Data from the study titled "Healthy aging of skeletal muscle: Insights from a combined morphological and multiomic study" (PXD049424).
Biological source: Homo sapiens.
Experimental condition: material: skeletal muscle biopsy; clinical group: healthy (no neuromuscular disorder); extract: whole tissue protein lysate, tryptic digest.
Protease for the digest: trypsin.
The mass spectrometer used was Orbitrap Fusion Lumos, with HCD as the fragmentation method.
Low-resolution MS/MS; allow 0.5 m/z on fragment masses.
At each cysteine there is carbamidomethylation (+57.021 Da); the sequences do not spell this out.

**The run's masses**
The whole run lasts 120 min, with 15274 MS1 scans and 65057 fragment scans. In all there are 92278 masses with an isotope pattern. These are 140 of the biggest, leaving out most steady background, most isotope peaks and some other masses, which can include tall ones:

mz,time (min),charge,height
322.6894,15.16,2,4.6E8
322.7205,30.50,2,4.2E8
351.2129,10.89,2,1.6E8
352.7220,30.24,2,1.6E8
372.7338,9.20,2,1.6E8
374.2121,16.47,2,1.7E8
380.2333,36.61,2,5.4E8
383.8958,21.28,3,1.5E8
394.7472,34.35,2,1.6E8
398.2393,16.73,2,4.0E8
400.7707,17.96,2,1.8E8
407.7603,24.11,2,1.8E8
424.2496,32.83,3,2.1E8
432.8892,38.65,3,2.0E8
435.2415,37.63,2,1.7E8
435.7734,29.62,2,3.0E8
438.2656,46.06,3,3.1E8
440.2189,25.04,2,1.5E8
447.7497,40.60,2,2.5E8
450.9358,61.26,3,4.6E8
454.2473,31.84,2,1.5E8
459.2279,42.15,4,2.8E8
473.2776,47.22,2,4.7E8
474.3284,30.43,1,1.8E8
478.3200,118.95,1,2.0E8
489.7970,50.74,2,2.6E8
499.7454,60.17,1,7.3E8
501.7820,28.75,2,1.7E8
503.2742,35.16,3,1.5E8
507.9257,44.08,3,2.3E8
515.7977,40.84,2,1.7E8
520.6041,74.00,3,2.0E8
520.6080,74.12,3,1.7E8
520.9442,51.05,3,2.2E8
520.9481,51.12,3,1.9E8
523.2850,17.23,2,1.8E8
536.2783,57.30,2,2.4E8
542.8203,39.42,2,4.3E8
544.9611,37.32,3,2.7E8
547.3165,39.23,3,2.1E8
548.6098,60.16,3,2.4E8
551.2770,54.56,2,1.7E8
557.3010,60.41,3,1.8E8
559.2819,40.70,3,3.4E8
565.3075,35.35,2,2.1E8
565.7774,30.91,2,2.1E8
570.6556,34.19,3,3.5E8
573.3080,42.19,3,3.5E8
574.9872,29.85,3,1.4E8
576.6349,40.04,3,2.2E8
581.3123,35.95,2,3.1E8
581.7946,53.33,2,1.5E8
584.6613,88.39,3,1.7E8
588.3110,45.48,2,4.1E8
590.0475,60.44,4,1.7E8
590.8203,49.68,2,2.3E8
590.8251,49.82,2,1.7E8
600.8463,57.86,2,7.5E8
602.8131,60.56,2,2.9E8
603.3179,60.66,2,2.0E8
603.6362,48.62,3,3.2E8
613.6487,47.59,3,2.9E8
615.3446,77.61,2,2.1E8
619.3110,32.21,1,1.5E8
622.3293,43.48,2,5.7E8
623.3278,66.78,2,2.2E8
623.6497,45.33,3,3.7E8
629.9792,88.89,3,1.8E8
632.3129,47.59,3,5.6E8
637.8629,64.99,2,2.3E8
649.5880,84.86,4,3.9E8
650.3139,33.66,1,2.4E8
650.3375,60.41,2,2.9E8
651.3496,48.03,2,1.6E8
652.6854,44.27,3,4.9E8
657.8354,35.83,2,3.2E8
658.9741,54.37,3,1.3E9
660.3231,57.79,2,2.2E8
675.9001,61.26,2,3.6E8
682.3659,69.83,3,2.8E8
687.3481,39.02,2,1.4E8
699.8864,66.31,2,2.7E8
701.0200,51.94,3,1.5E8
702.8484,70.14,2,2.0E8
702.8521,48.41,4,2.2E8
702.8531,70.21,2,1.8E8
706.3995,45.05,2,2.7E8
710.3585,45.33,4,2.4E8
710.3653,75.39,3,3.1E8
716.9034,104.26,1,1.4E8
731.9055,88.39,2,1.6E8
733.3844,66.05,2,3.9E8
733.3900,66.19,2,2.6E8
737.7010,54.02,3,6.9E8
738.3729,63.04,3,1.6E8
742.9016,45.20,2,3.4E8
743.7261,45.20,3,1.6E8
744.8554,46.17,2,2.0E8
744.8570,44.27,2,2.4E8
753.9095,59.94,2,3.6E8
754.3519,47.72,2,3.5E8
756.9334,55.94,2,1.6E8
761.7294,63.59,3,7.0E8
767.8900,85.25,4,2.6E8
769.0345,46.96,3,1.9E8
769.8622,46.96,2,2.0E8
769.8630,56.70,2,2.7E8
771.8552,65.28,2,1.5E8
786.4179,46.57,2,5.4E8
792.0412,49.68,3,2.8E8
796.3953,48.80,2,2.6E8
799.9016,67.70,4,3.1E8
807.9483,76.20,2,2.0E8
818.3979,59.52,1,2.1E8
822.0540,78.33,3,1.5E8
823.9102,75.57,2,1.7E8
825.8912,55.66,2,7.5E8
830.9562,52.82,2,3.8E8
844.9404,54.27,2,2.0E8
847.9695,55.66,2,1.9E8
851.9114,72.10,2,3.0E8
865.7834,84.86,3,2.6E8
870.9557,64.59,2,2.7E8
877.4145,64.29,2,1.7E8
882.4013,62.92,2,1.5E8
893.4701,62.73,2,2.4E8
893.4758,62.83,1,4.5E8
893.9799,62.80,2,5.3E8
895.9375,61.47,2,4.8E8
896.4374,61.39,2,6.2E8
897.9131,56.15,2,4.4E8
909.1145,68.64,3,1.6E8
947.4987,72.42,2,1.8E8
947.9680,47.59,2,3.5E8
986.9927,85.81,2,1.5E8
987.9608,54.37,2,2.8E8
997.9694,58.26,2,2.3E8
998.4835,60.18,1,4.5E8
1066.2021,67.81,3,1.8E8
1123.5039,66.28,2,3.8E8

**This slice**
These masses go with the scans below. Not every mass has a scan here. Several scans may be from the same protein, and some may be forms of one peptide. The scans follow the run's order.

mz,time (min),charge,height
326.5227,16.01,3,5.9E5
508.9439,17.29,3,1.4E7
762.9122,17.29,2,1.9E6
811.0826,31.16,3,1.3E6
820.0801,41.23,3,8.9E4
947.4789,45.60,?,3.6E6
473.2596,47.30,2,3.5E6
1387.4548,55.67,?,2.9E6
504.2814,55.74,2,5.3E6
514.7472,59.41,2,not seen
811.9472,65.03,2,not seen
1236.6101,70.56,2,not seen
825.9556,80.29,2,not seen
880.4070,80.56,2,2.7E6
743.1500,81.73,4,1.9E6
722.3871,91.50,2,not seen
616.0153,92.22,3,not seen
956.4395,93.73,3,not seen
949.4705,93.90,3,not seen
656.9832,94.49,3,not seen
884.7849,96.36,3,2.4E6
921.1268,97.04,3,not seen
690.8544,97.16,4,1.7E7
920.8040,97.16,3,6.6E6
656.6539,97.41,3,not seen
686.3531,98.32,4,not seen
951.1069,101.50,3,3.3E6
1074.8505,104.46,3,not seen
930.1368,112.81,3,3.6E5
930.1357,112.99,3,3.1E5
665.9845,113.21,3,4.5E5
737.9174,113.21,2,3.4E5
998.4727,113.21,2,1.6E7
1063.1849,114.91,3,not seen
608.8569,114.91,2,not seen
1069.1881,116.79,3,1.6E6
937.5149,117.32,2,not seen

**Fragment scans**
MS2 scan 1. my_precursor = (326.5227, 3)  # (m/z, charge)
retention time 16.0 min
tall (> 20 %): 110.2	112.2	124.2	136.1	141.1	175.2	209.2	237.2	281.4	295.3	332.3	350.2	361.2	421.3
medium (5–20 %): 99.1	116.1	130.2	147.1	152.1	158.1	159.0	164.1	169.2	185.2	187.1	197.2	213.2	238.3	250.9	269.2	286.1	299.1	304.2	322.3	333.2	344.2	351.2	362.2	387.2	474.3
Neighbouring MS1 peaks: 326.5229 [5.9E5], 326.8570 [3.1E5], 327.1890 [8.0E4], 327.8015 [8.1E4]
Ion assignments:
y1 +R 175.2
y2 +E 304.2
y3 +G 361.2
y4 +L 474.3
b2 +HV 237.2
b3 +L 350.2
b4 +A 421.3
y1-17 158.1
y2-18 286.1
y3-17 344.2
a2 209.2
a3 322.3
imm. H 110.2
b3+i 351.2
y3+i 362.2
Suggested sequence: HVLAT[Dehydrated]LGER
Match probability: 90%
Protein: Myosin light chain 3 (MYL3, P08590)

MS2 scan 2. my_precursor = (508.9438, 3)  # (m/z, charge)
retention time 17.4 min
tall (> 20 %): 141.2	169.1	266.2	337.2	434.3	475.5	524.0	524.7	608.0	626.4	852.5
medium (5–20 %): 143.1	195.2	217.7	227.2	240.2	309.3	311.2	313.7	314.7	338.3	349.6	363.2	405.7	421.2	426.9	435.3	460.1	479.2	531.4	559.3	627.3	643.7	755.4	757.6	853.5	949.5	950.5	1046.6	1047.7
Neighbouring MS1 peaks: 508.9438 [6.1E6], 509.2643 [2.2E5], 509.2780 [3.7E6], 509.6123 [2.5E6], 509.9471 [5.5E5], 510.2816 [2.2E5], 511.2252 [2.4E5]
Ion assignments:
y5 626.4
y5^2 313.7
y6 +E 755.4
y7 +P 852.5
y7^2 426.9
y8 +P 949.5
y8^2 475.5
y9 +P 1046.6
y9^2 524.0
y9^3 349.6
y10^2 +A 559.3
y11^2 +P 608.0
y11^3 405.7
b2 +AA 143.1
b3 +P 240.2
b4 +A 311.2
b6 +PA 479.2
b8^2 +PP 337.2
y2-17 227.2
y5+i 627.3
y7+i 853.5
y8+i 950.5
y9+i 1047.7
Suggested sequence: AAPAPAPPPEPERPK
Match probability: 99%
Protein: Myosin light chain 3 (MYL3, P08590)

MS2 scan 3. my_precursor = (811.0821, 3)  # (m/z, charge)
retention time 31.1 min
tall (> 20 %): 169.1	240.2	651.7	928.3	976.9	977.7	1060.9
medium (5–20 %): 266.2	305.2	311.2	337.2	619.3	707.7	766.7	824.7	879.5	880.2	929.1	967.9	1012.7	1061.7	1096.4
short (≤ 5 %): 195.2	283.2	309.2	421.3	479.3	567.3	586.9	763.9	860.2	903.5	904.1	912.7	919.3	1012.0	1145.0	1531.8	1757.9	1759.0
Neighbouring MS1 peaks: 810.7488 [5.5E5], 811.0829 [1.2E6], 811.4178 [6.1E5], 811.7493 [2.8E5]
Ion assignments:
y3 +ASK 305.2
y5 +FD 567.3
y13 1531.8
y13^2 766.7
y15 +PE 1757.9
y15^2 879.5
y15^3 586.9
y16^2 +P 928.3
y16^3 619.3
y17^2 +P 976.9
y17^3 651.7
y18^2 +A 1012.0
y19^2 +P 1060.9
y19^3 707.7
y20^2 +A 1096.4
y21^2 +P 1145.0
b3 +AAP 240.2
b4 +A 311.2
b6 +PA 479.3
b8^2 +PP 337.2
a4 283.2
y17-18^2 or y17-17^2 967.9
y15+i 1759.0
Suggested sequence: AAPAPAPPPEPERPKEVEFDASK selected as M+1
Match probability: 40%
Protein: Myosin light chain 3 (MYL3, P08590), if the peptide is right

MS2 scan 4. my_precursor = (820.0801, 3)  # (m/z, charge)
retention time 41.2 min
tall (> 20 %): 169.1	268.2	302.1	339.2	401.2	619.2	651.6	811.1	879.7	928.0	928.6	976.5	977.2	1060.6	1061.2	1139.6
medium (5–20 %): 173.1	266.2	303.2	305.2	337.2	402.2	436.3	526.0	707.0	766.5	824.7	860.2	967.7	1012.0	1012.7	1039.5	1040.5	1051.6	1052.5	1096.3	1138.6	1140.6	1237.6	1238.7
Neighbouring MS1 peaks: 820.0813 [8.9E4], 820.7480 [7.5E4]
Ion assignments:
y3 +ASK 305.2
y13^2 766.5
y15^2 +PE 879.7
y16^2 +P 928.0
y16^3 619.2
y17^2 +P 976.5
y17^3 651.6
y18^2 +A 1012.0
y19^2 +P 1060.6
y20^2 +A 1096.3
b3 +[Formyl]-AAP 268.2
b4 +A 339.2
b5 +P 436.3
y17-18^2 967.7
y19-18^2 1051.6
Suggested sequence: [Formyl]-AAPAPAPPPEPERPKEVEFDASK
Match probability: 35%
Protein: Myosin light chain 3 (MYL3, P08590), if the peptide is right

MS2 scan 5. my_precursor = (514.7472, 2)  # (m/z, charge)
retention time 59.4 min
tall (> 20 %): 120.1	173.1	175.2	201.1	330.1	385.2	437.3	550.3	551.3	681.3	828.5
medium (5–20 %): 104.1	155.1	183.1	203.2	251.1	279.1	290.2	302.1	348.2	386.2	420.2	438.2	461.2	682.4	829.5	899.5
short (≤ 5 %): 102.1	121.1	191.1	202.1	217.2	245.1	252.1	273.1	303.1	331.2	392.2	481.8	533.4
Ion assignments:
y1 +R 175.2
y2 +D 290.2
y3 +F 437.3
y4 +L 550.3
y5 +M 681.3
y6 +F 828.5
y7 +A 899.5
b2 +EA 201.1
b3 +F 348.2
y2-17 273.1
y3-17 420.2
y4-17 533.4
b2-18 183.1
b3-18 330.1
b4-18 461.2
a1 102.1
a2 173.1
imm. M 104.1
imm. F 120.1
y3+i 438.2
y4+i 551.3
y5+i 682.4
y6+i 829.5
Suggested sequence: EAFMLFDR
Match probability: 99%
Protein: Myosin light chain 3 (MYL3, P08590)

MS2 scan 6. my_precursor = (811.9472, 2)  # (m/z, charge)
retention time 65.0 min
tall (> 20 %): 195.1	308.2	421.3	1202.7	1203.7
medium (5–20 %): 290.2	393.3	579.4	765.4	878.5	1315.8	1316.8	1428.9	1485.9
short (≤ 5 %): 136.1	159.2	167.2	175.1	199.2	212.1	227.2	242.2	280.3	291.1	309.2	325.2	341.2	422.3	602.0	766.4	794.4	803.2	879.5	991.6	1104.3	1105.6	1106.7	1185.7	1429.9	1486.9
Ion assignments:
y1 +R 175.1
y5 579.4
y7 +GE 765.4
y8 +L 878.5
y9 +L 991.6
y10 +N 1105.6
y11 +P 1202.7
y11^2 602.0
y12 +I 1315.8
y13 +L 1428.9
y14 +G 1485.9
b2 +HG 195.1
b3 +L 308.2
b4 +I 421.3
y11-17 1185.7
b3-18 290.2
a2 167.2
a3 280.3
a4 393.3
precursor-18^2 803.2
imm. Y 136.1
b4+i 422.3
y7+i 766.4
y8+i 879.5
y10+i 1106.7
y11+i 1203.7
y12+i 1316.8
y13+i 1429.9
y14+i 1486.9
Suggested sequence: HGLIPNLLGEGIYAR
Match probability: 90%
Protein: Glycogen debranching enzyme (AGL, P35573)

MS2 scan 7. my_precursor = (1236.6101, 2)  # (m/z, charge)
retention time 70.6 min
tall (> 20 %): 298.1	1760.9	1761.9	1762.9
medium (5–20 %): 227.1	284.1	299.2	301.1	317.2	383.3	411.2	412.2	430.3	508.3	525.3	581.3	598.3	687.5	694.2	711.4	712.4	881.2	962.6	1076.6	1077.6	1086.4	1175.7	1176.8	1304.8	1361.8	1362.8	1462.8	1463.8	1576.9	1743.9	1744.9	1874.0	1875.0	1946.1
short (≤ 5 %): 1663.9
Ion assignments:
y3 +AAR 317.2
y4 +I 430.3
y7 +SGI 687.5
y9 +FQ 962.6
y10 +N 1076.6
y11 +V 1175.7
y12 +E 1304.8
y13 +G 1361.8
y14 +T 1462.8
y17 +PSN[Deamidated] 1761.9
y18 +L 1875.0
y19 +A 1946.1
y21^2 +PE 1086.4
b2 +WN 301.1
b5 +PEA 598.3
b6 +L 711.4
y5-18 525.3
y17-18 1743.9
b2-17 284.1
b5-17 581.3
b6-17 694.2
b6+i 712.4
y11+i 1176.8
y13+i 1362.8
y14+i 1463.8
y17+i 1762.9
Suggested sequence: WNPEALPSN[Deamidated]TGEVNFQSGIIAAR
Match probability: 60%
Runners-up: WNPEALPSNTGEVN[Deamidated]FQSGIIAAR - 10%
Too few site-determining ions to place the modification firmly.
Protein: Glycogen debranching enzyme (AGL, P35573), if the peptide is right

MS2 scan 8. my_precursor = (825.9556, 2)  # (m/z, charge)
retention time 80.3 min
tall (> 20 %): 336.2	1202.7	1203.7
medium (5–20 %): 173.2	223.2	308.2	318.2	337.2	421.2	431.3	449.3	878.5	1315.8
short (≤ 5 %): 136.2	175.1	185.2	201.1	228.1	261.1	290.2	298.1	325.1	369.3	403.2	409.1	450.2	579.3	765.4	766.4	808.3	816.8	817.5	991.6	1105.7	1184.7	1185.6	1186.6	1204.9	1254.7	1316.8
Against scan 6, this peptide measures about 28.02 Da heavier. Recurring here: that scan's y1, y5, y7, y8, y9, y10, y11 and y12. Shifted by that mass: scan 6's b2 to 223.2, b3 to 336.2, b4 to 449.3.
Ion assignments:
y1 +R 175.1
y3 +YA 409.1
y5 +GI 579.3
y7 +GE 765.4
y8 +L 878.5
y9 +L 991.6
y10 +N 1105.7
y11 +P 1202.7
y12 +I 1315.8
b2 +[Formyl]-HG 223.2
b3 +L 336.2
b4 +I 449.3
y2-18 228.1
y11-18 1184.7
y11-17 1185.6
b3-18 318.2
b4-18 431.3
a3 308.2
a4 421.2
imm. Y 136.2
b4+i 450.2
y11-17+i 1186.6
y11+i 1203.7
y12+i 1316.8
Suggested sequence: [Formyl]-HGLIPNLLGEGIYAR
Match probability: 85%
Protein: Glycogen debranching enzyme (AGL, P35573)

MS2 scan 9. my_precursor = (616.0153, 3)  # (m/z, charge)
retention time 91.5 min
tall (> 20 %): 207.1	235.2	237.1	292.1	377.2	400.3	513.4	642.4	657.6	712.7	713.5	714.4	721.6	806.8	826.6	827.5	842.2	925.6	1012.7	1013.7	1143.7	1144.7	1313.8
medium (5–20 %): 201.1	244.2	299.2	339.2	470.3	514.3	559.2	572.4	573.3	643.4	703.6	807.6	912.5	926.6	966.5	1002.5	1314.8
Ion assignments:
y2 +PK 244.2
y3 +R 400.3
y4 +I 513.4
y5 +E 642.4
y6 +A 713.5
y7 +L 826.6
y8 +V 925.6
y9 +S 1012.7
y10 +M 1143.7
y12 +GL 1313.8
y12^2 657.6
y13^2 +Q 721.6
y15^2 +GL 806.8
y16^2 +A 842.2
b2 +YA 235.2
b3 +G 292.1
b7 703.6
b6-17 573.3
b10-18 1002.5
a2 207.1
a4 377.2
y10^2 or b6-18 572.4
y4+i 514.3
y5+i 643.4
y6+i 714.4
y7+i 827.5
y8+i 926.6
y9+i 1013.7
y10+i 1144.7
y12+i 1314.8
Suggested sequence: YAGLQGLMSVLAEIRPK
Match probability: 99%
Protein: Glycogen debranching enzyme (AGL, P35573)

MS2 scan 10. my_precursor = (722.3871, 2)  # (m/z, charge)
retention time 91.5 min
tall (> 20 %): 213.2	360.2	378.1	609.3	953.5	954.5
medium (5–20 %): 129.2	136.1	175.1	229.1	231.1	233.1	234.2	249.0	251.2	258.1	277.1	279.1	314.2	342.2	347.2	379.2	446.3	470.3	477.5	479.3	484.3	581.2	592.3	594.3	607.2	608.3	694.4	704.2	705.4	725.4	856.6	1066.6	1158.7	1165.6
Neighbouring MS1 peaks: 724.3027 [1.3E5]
Ion assignments:
y2 +SK 234.2
y3 +I 347.2
y4 +H 484.3
y6 +LQ 725.4
y7 +M 856.6
y8 +P 953.5
y8^2 477.5
y9 +L 1066.6
y10^2 +F 607.2
b2 +ET 231.1
b3 +F 378.1
y1-18 129.2
y5-18 594.3
b2-18 213.2
b3-18 360.2
y8+i 954.5
Suggested sequence: ETFLPMLQHISK
Match probability: 99%
Protein: Myosin light chain 3 (MYL3, P08590)

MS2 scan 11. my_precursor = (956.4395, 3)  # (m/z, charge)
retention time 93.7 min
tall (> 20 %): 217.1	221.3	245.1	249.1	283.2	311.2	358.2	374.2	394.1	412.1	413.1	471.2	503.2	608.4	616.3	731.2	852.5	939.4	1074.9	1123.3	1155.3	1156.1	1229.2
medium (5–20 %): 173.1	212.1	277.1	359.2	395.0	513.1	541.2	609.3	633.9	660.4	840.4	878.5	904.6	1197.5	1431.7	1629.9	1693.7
Ion assignments:
y3 +PNK 358.2
y4 +L 471.2
y5 +H 608.4
y7 +MI 852.5
y8 +S 939.4
y10 +EE 1197.5
y12 +SM[Oxidation] 1431.7
y14 +DF 1693.7
y19^2 1155.3
b2 +YF 311.2
b3 +T 412.1
b3-18 394.1
b4-18 541.2
a2 283.2
y3+i 359.2
b3-18+i 395.0
y5+i 609.3
Suggested sequence: YFTFPFEEIDFSM[Oxidation]EESMIHLPNK
Match probability: 99%
Protein: Glycogen debranching enzyme (AGL, P35573)

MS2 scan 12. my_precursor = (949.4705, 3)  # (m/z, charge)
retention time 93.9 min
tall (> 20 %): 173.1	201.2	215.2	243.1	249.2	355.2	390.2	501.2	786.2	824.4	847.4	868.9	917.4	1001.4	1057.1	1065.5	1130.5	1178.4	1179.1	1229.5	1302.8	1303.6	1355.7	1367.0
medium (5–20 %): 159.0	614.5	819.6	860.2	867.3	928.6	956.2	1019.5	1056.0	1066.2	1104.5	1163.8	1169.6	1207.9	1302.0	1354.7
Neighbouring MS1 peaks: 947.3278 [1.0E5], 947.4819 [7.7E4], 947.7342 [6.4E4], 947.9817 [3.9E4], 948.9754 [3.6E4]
Ion assignments:
y3^2 +TPK 173.1
y4 +R 501.2
y11 1354.7
y16^2 1001.4
y17^2 +Q[Deamidated] 1065.5
y18^2 +E 1130.5
y19^2 +P 1178.4
y19^3 786.2
y20^2 +T 1229.5
y21^2 +F 1302.8
y22^2 +E 1367.0
b2 +IE 243.1
b3 +F 390.2
b14^2 847.4
b21^2 1302.0
y19-18^2 1169.6
a2 215.2
y21^3 or b21^3 868.9
Suggested sequence: IEFTPEQ[Deamidated]IEEFKEAFMLFDRTPK
Match probability: 65%
Protein: Myosin light chain 3 (MYL3, P08590), if the peptide is right

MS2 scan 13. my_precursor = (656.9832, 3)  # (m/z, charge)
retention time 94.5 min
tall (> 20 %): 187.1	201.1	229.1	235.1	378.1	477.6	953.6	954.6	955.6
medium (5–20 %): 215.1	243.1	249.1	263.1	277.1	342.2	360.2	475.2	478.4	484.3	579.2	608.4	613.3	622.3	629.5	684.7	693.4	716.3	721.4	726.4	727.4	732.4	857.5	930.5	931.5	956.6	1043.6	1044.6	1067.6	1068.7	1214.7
Ion assignments:
y4 484.3
y5 +Q[Deamidated] 613.3
y6 +L 726.4
y7 +M 857.5
y8 +P 954.6
y8^2 477.6
y9 +L 1067.6
y10 +F 1214.7
b2 +MM 263.1
b3 +D 378.1
b10^2 622.3
b3-18 360.2
a2 235.1
y8+i 955.6
y9+i 1068.7
Suggested sequence: MMDFETFLPMLQ[Deamidated]HISK
Match probability: 95%
Protein: Myosin light chain 3 (MYL3, P08590)

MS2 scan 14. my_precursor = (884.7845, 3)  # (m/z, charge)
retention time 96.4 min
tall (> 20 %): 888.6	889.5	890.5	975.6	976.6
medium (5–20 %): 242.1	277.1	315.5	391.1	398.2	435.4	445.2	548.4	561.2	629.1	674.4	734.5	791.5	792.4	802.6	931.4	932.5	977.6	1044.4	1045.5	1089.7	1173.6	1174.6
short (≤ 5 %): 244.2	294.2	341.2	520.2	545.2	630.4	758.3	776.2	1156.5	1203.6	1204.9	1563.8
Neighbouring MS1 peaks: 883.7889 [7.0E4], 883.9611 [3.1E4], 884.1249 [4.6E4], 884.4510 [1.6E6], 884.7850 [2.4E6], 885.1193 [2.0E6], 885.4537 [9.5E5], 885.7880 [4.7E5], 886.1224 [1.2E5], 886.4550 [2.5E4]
Ion assignments:
y3 +IFR 435.4
y4 +I 548.4
y6 +SV 734.5
y7 +G 791.5
y8 +P 888.6
y8^2 445.2
y9 +S 975.6
b4 398.2
b5 +Y 561.2
b6 +I 674.4
b7 +Q 802.6
b8 +E 931.4
b9 +I 1044.4
b10 +E 1173.6
b13 +FEN 1563.8
y8+i 889.5
b8+i 932.5
y9+i 976.6
b9+i 1045.5
b10+i 1174.6
Suggested sequence: GPNEYIQEIEFENLSPGSVIIFR selected as M+1
Match probability: 85%
Protein: Glycogen debranching enzyme (AGL, P35573)

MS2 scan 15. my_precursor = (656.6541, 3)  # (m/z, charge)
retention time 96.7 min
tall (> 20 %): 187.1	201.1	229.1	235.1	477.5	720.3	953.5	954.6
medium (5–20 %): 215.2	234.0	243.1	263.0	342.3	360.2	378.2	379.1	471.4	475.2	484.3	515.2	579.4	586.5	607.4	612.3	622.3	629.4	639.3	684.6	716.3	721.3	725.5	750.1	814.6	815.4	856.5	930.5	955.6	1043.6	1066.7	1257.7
Compared with scan 13, this peptide measures about 0.99 Da lighter. Recurring here: that scan's b2, b3, b10^2, y4 and y8^2.
Ion assignments:
y2 +SK 234.0
y4 +HI 484.3
y5 +Q 612.3
y6 +L 725.5
y7 +M 856.5
y8 +P 953.5
y8^2 477.5
y9 +L 1066.7
y10^2 +F 607.4
b2 +MM 263.0
b3 +D 378.2
b10^2 622.3
b3-18 360.2
a2 235.1
y8+i 954.6
Suggested sequence: MMDFETFLPMLQHISK
Match probability: 99%
Protein: Myosin light chain 3 (MYL3, P08590)

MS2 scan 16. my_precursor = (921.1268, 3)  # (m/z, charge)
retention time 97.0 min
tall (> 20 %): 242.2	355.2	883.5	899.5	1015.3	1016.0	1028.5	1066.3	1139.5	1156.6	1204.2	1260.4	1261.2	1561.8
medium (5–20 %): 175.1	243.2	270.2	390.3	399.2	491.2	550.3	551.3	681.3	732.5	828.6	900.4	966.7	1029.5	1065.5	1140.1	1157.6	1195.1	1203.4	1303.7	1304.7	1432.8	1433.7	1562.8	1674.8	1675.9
Against scan 5, the neutral mass is about 1732.88 Da heavier. The peaks in common include that scan's y1, y4, y5, y6 and y7.
Ion assignments:
y1 +R 175.1
y4 +LFD 550.3
y5 +M 681.3
y6 +F 828.6
y7 +A 899.5
y8 +E 1028.5
y9 +K 1156.6
y10 +F 1303.7
y11 +E 1432.8
y12 +E 1561.8
y13 +I 1674.8
y16^2 +PEQ[Deamidated] 1015.3
y17^2 +T 1066.3
y19^2 +EF 1204.2
y20^2 +I 1260.4
y21^3 +K 883.5
b2 +IK 242.2
b3 +I 355.2
b6 +EFT 732.5
y19-18^2 1195.1
y7+i 900.4
y8+i 1029.5
y9+i 1157.6
y11+i 1433.7
y12+i 1562.8
y13+i 1675.9
Suggested sequence: IKIEFTPEQ[Deamidated]IEEFKEAFMLFDR
Match probability: 90%
Protein: Myosin light chain 3 (MYL3, P08590)

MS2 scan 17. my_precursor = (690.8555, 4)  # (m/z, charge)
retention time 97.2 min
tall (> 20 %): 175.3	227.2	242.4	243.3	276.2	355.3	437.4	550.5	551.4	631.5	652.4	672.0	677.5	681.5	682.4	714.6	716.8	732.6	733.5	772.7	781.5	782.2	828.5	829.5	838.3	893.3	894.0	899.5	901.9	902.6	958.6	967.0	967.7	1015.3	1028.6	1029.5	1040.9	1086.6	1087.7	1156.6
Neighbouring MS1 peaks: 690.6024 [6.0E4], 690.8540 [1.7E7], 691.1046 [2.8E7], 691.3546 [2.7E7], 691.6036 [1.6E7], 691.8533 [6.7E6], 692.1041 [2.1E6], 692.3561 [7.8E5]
Against scan 16, the neutral mass is about 0.97 Da lighter. The peaks in common include that scan's y1, y4, y5, y6, y7, y8, y9 and y16^2.
Ion assignments:
y1 +R 175.3
y3 +FD 437.4
y4 +L 550.5
y5 +M 681.5
y6 +F 828.5
y7 +A 899.5
y8 +E 1028.6
y9 +K 1156.6
y10^2 +F 652.4
y11^2 +E 716.8
y12^2 +E 781.5
y13^2 +I 838.3
y14^2 +Q 901.9
y16^2 +PE 1015.3
y16^3 677.5
b2 +IK 242.4
b3 +I 355.3
b5 +EF 631.5
b6 +T 732.6
b8 +PE 958.6
b9 +Q 1086.6
b17^2 1040.9
b6-18 714.6
y4+i 551.4
y5+i 682.4
b6+i 733.5
y8+i 1029.5
b9+i 1087.7
Suggested sequence: IKIEFTPEQIEEFKEAFMLFDR
Match probability: 99%
Protein: Myosin light chain 3 (MYL3, P08590)

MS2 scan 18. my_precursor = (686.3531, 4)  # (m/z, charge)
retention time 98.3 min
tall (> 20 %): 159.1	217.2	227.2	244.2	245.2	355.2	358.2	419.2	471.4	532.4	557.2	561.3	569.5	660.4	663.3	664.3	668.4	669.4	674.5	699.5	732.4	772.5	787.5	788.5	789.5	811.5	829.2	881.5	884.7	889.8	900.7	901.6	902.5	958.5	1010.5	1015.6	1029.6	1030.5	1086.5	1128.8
Relative to scan 17, this peptide measures about 18.01 Da lighter. Recurring here: that scan's b3, b6, b8 and b9. Moved by the same mass: scan 17's y3 to 419.2, y4 to 532.4, y5 to 663.3, y7 to 881.5, y8 to 1010.5.
Ion assignments:
y3 +FD[Dehydrated]R 419.2
y4 +L 532.4
y5 +M 663.3
y7 +AF 881.5
y8 +E 1010.5
y12^2 772.5
y13^2 +I 829.2
b3 +IKI 355.2
b6 +EFT 732.4
b8 +PE 958.5
b9 +Q 1086.5
b7-18 811.5
y5+i 664.3
Suggested sequence: IKIEFTPEQIEEFKEAFMLFD[Dehydrated]R
Match probability: 85%
Protein: Myosin light chain 3 (MYL3, P08590)

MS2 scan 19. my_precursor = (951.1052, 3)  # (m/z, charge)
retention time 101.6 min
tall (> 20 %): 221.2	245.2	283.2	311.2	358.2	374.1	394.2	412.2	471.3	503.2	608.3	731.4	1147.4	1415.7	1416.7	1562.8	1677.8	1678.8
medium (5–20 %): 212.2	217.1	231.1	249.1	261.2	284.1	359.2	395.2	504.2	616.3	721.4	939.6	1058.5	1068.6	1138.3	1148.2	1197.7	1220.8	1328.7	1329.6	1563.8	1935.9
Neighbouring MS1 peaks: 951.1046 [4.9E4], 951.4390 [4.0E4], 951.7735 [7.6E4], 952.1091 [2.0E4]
Compared with scan 11, this peptide measures about 16.00 Da lighter. The peaks in common include scan 11's b2, b3, y3, y4, y5, y8 and y10. Moved by the same mass, divided by the ion's charge: that scan's y12 to 1415.7, y14 to 1677.8, y19^2 to 1147.4.
Ion assignments:
y2 +NK 261.2
y3 +P 358.2
y4 +L 471.3
y5 +H 608.3
y6 +I 721.4
y8 +SM 939.6
y9 +E 1068.6
y10 +E 1197.7
y11 +M 1328.7
y12 +S 1415.7
y13 +F 1562.8
y14 +D 1677.8
y19^2 1147.4
y20^2 +F 1220.8
b2 +YF 311.2
b3 +T 412.2
y19-18^2 1138.3
b3-18 394.2
a2 283.2
y3+i 359.2
b3-18+i 395.2
y11+i 1329.6
y12+i 1416.7
y13+i 1563.8
y14+i 1678.8
Suggested sequence: YFTFPFEEIDFSMEESMIHLPNK
Match probability: 99%
Protein: Glycogen debranching enzyme (AGL, P35573)

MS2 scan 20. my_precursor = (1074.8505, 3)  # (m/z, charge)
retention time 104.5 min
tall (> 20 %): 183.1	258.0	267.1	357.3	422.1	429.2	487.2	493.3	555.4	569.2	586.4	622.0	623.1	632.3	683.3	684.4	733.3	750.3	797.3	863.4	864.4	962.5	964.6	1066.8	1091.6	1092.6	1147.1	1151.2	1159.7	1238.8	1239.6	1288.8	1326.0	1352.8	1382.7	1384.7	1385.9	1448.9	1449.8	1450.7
Ion assignments:
y3 +M[Oxidation]QK 422.1
y6 +QEA 750.3
y7 +I 863.4
y8 +V 962.5
y10 +FE 1238.8
y12 +PL 1448.9
a2 267.1
y4 or b4 493.3
y9 or b10 1091.6
y7+i 864.4
Suggested sequence: MYPTDDSAPLPAGTLDQPLFEVIQEAM[Oxidation]QK selected as M+1
Match probability: 75%
Runners-up: MYPTDDSAPLPAGTLDQ[Deamidated]PLFEVIQEAM[Oxidation]QK - 5%
Protein: Glycogen debranching enzyme (AGL, P35573)

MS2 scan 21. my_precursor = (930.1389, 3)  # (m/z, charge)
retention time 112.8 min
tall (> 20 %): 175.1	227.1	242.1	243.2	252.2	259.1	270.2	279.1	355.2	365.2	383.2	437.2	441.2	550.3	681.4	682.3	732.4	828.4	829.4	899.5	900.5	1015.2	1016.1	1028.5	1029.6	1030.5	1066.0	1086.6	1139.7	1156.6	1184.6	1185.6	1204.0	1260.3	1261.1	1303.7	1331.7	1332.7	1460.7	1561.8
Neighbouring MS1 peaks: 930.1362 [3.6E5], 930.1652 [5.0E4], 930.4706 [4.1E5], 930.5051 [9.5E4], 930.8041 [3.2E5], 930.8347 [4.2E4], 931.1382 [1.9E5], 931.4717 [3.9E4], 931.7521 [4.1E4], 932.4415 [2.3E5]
Ion assignments:
y1 +R 175.1
y3 +FD 437.2
y4 +L 550.3
y5 +M 681.4
y6 +F 828.4
y7 +A 899.5
y8 +E 1028.5
y9 +K 1156.6
y10 +F 1303.7
y12 +EE 1561.8
y16^2 1015.2
y17^2 +T 1066.0
y19^2 +EF 1204.0
y20^2 +I 1260.3
b2 +[Formyl]-IK 270.2
b3 +I 383.2
b2-18 252.2
b3-18 365.2
a2 242.1
a3 355.2
a6 732.4
a9 1086.6
y5+i 682.3
y6+i 829.4
y7+i 900.5
y8+i 1029.6
Suggested sequence: [Formyl]-IKIEFTPEQIEEFKEAFMLFDR
Match probability: 45%
Runners-up: IK[Formyl]IEFTPEQIEEFKEAFMLFDR - 20%; IKIEFTPEQIEEFK[Formyl]EAFMLFDR - 10%
Too few site-determining ions to place the modification firmly.
Protein: Myosin light chain 3 (MYL3, P08590), if the peptide is right

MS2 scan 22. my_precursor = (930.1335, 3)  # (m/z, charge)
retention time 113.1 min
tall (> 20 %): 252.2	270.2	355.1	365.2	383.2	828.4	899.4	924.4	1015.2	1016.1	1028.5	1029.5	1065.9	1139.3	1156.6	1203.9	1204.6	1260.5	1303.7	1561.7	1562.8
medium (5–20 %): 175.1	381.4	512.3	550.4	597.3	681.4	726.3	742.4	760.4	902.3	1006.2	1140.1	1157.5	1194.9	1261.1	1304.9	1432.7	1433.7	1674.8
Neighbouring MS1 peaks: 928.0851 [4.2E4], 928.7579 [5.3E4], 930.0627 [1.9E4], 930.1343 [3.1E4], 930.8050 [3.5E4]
Relative to scan 17, this peptide measures about 27.99 Da heavier. Recurring here: that scan's y4, y5, y6, y7, y8, y9, y14^2 and y16^2. Moved by the same mass: scan 17's b2 to 270.2, b3 to 383.2, b6 to 760.4.
Ion assignments:
y1 +R 175.1
y4 +LFD 550.4
y5 +M 681.4
y6 +F 828.4
y7 +A 899.4
y8 +E 1028.5
y9 +K 1156.6
y10 +F 1303.7
y11 +E 1432.7
y12 +E 1561.7
y13 +I 1674.8
y14^2 +Q 902.3
y16^2 +PE 1015.2
y17^2 +T 1065.9
y18^2 +F 1139.3
y19^2 +E 1203.9
y20^2 +I 1260.5
b2 +[Formyl]-IK 270.2
b3 +I 383.2
b4 +E 512.3
b6 +FT 760.4
y16-18^2 1006.2
b2-18 252.2
b3-18 365.2
b6-18 742.4
a3 355.1
precursor-18^3 924.4
y8+i 1029.5
y9+i 1157.5
y10+i 1304.9
y11+i 1433.7
y12+i 1562.8
Suggested sequence: [Formyl]-IKIEFTPEQIEEFKEAFMLFDR
Match probability: 80%
Runners-up: IK[Formyl]IEFTPEQIEEFKEAFMLFDR - 5%
Too few site-determining ions to place the modification firmly.
Protein: Myosin light chain 3 (MYL3, P08590)

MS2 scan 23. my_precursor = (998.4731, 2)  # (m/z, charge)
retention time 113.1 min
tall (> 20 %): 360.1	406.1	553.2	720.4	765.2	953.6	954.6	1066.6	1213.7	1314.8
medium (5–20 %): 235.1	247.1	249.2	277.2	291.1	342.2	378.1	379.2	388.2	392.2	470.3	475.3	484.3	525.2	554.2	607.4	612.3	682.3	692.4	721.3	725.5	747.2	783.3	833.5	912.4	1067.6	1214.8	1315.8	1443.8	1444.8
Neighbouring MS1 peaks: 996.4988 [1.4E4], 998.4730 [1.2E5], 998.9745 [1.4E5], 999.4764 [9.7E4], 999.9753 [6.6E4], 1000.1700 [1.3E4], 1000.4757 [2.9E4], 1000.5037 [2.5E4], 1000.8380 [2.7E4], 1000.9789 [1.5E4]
Compared with scan 15, this peptide measures about 27.99 Da heavier. Recurring here: that scan's y4, y5, y6, y8, y9 and y10^2. Shifted by that mass: scan 15's b2 to 291.1, b3 to 406.1.
Ion assignments:
y4 484.3
y5 +Q 612.3
y6 +L 725.5
y8 +PM 953.6
y9 +L 1066.6
y10 +F 1213.7
y10^2 607.4
y11 +T 1314.8
y12 +E 1443.8
b2 +[Formyl]-MM 291.1
b3 +D 406.1
b4 +F 553.2
b5 +E 682.3
b6 +T 783.3
b3-18 388.2
b6-18 765.2
b7-18 912.4
a3 378.1
a4 525.2
b4+i 554.2
y8+i 954.6
y9+i 1067.6
y10+i 1214.8
y11+i 1315.8
y12+i 1444.8
Suggested sequence: [Formyl]-MMDFETFLPMLQHISK
Match probability: 90%
Protein: Myosin light chain 3 (MYL3, P08590)

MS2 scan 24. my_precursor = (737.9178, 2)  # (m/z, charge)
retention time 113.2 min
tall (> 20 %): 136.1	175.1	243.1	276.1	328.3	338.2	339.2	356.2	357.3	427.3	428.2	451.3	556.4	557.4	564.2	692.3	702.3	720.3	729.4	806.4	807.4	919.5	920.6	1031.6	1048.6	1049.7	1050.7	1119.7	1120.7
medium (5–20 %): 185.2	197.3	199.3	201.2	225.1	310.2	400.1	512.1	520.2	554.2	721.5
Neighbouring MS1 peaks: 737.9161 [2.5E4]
Ion assignments:
y1 +R 175.1
y2 +Y 338.2
y3 +L 451.3
y4 +I 564.2
y5 +Q 692.3
y6 +N 806.4
y7 +L 919.5
y8 +E 1048.6
y9 +A 1119.7
b2 +[Formyl]-LT 243.1
b3 +L 356.2
b4 +A 427.3
b5 +E 556.4
y8-17 1031.6
b2-18 225.1
a3 328.3
imm. Y 136.1
y6+i 807.4
Suggested sequence: [Formyl]-LTLAELNQILYR
Match probability: 90%
Protein: Glycogen debranching enzyme (AGL, P35573)

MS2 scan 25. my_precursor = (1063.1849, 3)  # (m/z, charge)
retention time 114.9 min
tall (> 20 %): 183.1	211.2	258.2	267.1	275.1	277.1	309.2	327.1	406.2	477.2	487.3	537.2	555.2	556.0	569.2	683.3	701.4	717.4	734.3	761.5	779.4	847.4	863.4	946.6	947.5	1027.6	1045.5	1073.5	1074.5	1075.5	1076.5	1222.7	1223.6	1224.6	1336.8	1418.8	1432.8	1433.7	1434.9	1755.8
Ion assignments:
y2 +QK 275.1
y3 +M 406.2
y4 +A 477.2
y6 +QE 734.3
y7 +I 847.4
y8 +V 946.6
y9 +E 1075.5
y10 +F 1222.7
y12 +PL 1432.8
b8 863.4
b10 +PL 1073.5
b10^2 537.2
b17 1755.8
y2-17 258.2
b2-18 277.1
a2 267.1
y8+i 947.5
b10+i 1074.5
y9+i 1076.5
y10+i 1223.6
Suggested sequence: MYPTDD[Dehydrated]SAPLPAGTLDQPLFEVIQEAMQK
Match probability: 10%
Runners-up: MYPTD[Dehydrated]DSAPLPAGTLDQPLFEVIQEAMQK - 10%; MYPT[Dehydrated]DDSAPLPAGTLDQPLFEVIQEAMQK - 5%; MYPTDDS[Dehydrated]APLPAGTLDQPLFEVIQEAMQK - 5%
Too few site-determining ions to place the modification firmly.
Protein: Glycogen debranching enzyme (AGL, P35573), if the peptide is right

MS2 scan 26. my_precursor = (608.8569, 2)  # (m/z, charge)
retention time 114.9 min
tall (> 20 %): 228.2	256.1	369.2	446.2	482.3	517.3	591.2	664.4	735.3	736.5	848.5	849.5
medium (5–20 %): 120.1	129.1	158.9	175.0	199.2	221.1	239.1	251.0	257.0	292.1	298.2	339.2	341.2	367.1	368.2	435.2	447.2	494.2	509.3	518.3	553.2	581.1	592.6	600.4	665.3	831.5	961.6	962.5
Ion assignments:
y1 +R 175.0
y4 +GTL 446.2
y5 +A 517.3
y6 +F 664.4
y7 +A 735.3
y8 +L 848.5
y9 +I 961.6
b2 +[Formyl]-NI 256.1
b3 +I 369.2
b4 +L 482.3
b5 +A 553.2
y8-17 831.5
b2-17 239.1
a2 228.2
a3 341.2
imm. F 120.1
y4+i 447.2
y5+i 518.3
y6+i 665.3
y7+i 736.5
y8+i 849.5
y9+i 962.5
Suggested sequence: [Formyl]-NIILAFAGTLR
Match probability: 90%
Protein: Glycogen debranching enzyme (AGL, P35573)

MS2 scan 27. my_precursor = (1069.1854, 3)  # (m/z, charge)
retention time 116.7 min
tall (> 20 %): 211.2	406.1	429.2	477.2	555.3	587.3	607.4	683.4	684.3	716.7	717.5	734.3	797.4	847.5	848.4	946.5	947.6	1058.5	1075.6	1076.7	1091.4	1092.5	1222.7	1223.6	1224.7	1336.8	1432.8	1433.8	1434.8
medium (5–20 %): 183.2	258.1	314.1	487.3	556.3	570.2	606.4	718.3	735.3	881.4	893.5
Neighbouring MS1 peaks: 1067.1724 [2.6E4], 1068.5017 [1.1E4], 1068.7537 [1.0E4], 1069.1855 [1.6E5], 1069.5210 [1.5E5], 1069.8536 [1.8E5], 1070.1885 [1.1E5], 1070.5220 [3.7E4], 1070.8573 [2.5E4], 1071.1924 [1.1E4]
Ion assignments:
y3 +MQK 406.1
y4 +A 477.2
y5 +E 606.4
y6 +Q 734.3
y7 +I 847.5
y8 +V 946.5
y9 +E 1075.6
y10 +F 1222.7
y12 +PL 1432.8
b8 881.4
b10 +PL 1091.4
y2-17 258.1
y9-17 or y19^2 1058.5
y6+i 735.3
y8+i 947.6
y10+i 1223.6
Suggested sequence: MYPTDDSAPLPAGTLDQPLFEVIQEAMQK
Match probability: 90%
Protein: Glycogen debranching enzyme (AGL, P35573)

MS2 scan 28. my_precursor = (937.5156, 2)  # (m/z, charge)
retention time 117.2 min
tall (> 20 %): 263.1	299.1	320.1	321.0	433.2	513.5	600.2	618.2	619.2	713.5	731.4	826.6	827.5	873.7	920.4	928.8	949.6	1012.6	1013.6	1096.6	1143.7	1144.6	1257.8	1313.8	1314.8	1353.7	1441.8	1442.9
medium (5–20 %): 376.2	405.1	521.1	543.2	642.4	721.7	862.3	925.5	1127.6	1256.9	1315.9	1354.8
Relative to scan 9, the neutral mass is about 27.99 Da heavier. The peaks in common include that scan's y5, y6, y7, y8, y9, y10, y12 and y13^2. Moved by the same mass: that scan's b2 to 263.1, b3 to 320.1, b7 to 731.4.
Ion assignments:
y4 513.5
y5 +E 642.4
y6 +A 713.5
y7 +L 826.6
y8 +V 925.5
y9 +S 1012.6
y10 +M 1143.7
y11 +L 1256.9
y12 +G 1313.8
y13 +Q 1441.8
y13^2 721.7
b2 +[Formyl]-YA 263.1
b3 +G 320.1
b4 +L 433.2
b6 +QG 618.2
b7 +L 731.4
b8 +M 862.3
b9 +S 949.6
b5-18 543.2
b6-18 600.2
a4 405.1
precursor-18^2 928.8
y7+i 827.5
y9+i 1013.6
y10+i 1144.6
y12+i 1314.8
Suggested sequence: [Formyl]-YAGLQGLMSVLAEIRPK
Match probability: 90%
Protein: Glycogen debranching enzyme (AGL, P35573)

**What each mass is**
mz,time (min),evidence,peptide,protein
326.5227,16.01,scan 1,HVLAT[Dehydrated]LGER,MYL3
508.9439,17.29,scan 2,AAPAPAPPPEPERPK,MYL3
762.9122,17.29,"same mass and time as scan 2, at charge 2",AAPAPAPPPEPERPK,MYL3
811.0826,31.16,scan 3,AAPAPAPPPEPERPKEVEFDASK selected as M+1 (only a guess),"MYL3, if the peptide is right"
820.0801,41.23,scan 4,[Formyl]-AAPAPAPPPEPERPKEVEFDASK (only a guess),"MYL3, if the peptide is right"
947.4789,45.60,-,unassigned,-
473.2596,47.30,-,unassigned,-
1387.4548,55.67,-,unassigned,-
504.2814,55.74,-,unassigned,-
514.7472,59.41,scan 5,EAFMLFDR,MYL3
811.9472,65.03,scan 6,HGLIPNLLGEGIYAR,AGL
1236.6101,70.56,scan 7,WNPEALPSN[Deamidated]TGEVNFQSGIIAAR (uncertain),"AGL, if the peptide is right"
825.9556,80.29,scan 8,[Formyl]-HGLIPNLLGEGIYAR,AGL
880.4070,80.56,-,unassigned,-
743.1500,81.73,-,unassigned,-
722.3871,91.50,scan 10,ETFLPMLQHISK,MYL3
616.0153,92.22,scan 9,YAGLQGLMSVLAEIRPK,AGL
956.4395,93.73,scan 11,YFTFPFEEIDFSM[Oxidation]EESMIHLPNK,AGL
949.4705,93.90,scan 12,IEFTPEQ[Deamidated]IEEFKEAFMLFDRTPK (uncertain),"MYL3, if the peptide is right"
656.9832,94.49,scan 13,MMDFETFLPMLQ[Deamidated]HISK,MYL3
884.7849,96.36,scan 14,GPNEYIQEIEFENLSPGSVIIFR selected as M+1,AGL
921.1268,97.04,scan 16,IKIEFTPEQ[Deamidated]IEEFKEAFMLFDR,MYL3
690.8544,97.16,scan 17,IKIEFTPEQIEEFKEAFMLFDR,MYL3
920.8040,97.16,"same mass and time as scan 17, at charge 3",IKIEFTPEQIEEFKEAFMLFDR,MYL3
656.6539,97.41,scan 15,MMDFETFLPMLQHISK,MYL3
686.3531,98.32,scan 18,IKIEFTPEQIEEFKEAFMLFD[Dehydrated]R,MYL3
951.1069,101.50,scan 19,YFTFPFEEIDFSMEESMIHLPNK,AGL
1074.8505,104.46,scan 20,MYPTDDSAPLPAGTLDQPLFEVIQEAM[Oxidation]QK selected as M+1 (modification uncertain),AGL
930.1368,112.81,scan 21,[Formyl]-IKIEFTPEQIEEFKEAFMLFDR (only a guess),"MYL3, if the peptide is right"
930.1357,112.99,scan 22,[Formyl]-IKIEFTPEQIEEFKEAFMLFDR (site uncertain),MYL3
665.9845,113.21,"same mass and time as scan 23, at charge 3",[Formyl]-MMDFETFLPMLQHISK,MYL3
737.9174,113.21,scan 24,[Formyl]-LTLAELNQILYR,AGL
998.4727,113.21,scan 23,[Formyl]-MMDFETFLPMLQHISK,MYL3
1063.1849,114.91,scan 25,MYPTDD[Dehydrated]SAPLPAGTLDQPLFEVIQEAMQK (only a guess),"AGL, if the peptide is right"
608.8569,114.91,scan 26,[Formyl]-NIILAFAGTLR,AGL
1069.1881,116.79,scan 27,MYPTDDSAPLPAGTLDQPLFEVIQEAMQK,AGL
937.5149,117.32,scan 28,[Formyl]-YAGLQGLMSVLAEIRPK,AGL

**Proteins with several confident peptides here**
- Scans 1, 2, 5, 10, 13, 15, 16, 17, 18, 22 and 23: 6 peptides of Myosin light chain 3 (MYL3, P08590). These scans cover residues 19-33, 42-63, 108-123 and 155-163 of its 195 residues. Scans 3, 4, 12 and 21 may belong here too.
- Scans 6, 8, 9, 11, 14, 19, 20, 24, 26, 27 and 28: 7 peptides of Glycogen debranching enzyme (AGL, P35573). These scans cover residues 429-451, 827-849, 899-910, 933-949, 1122-1147 and 1182-1210 of its 1532 residues. Scans 7 and 25 may belong here too.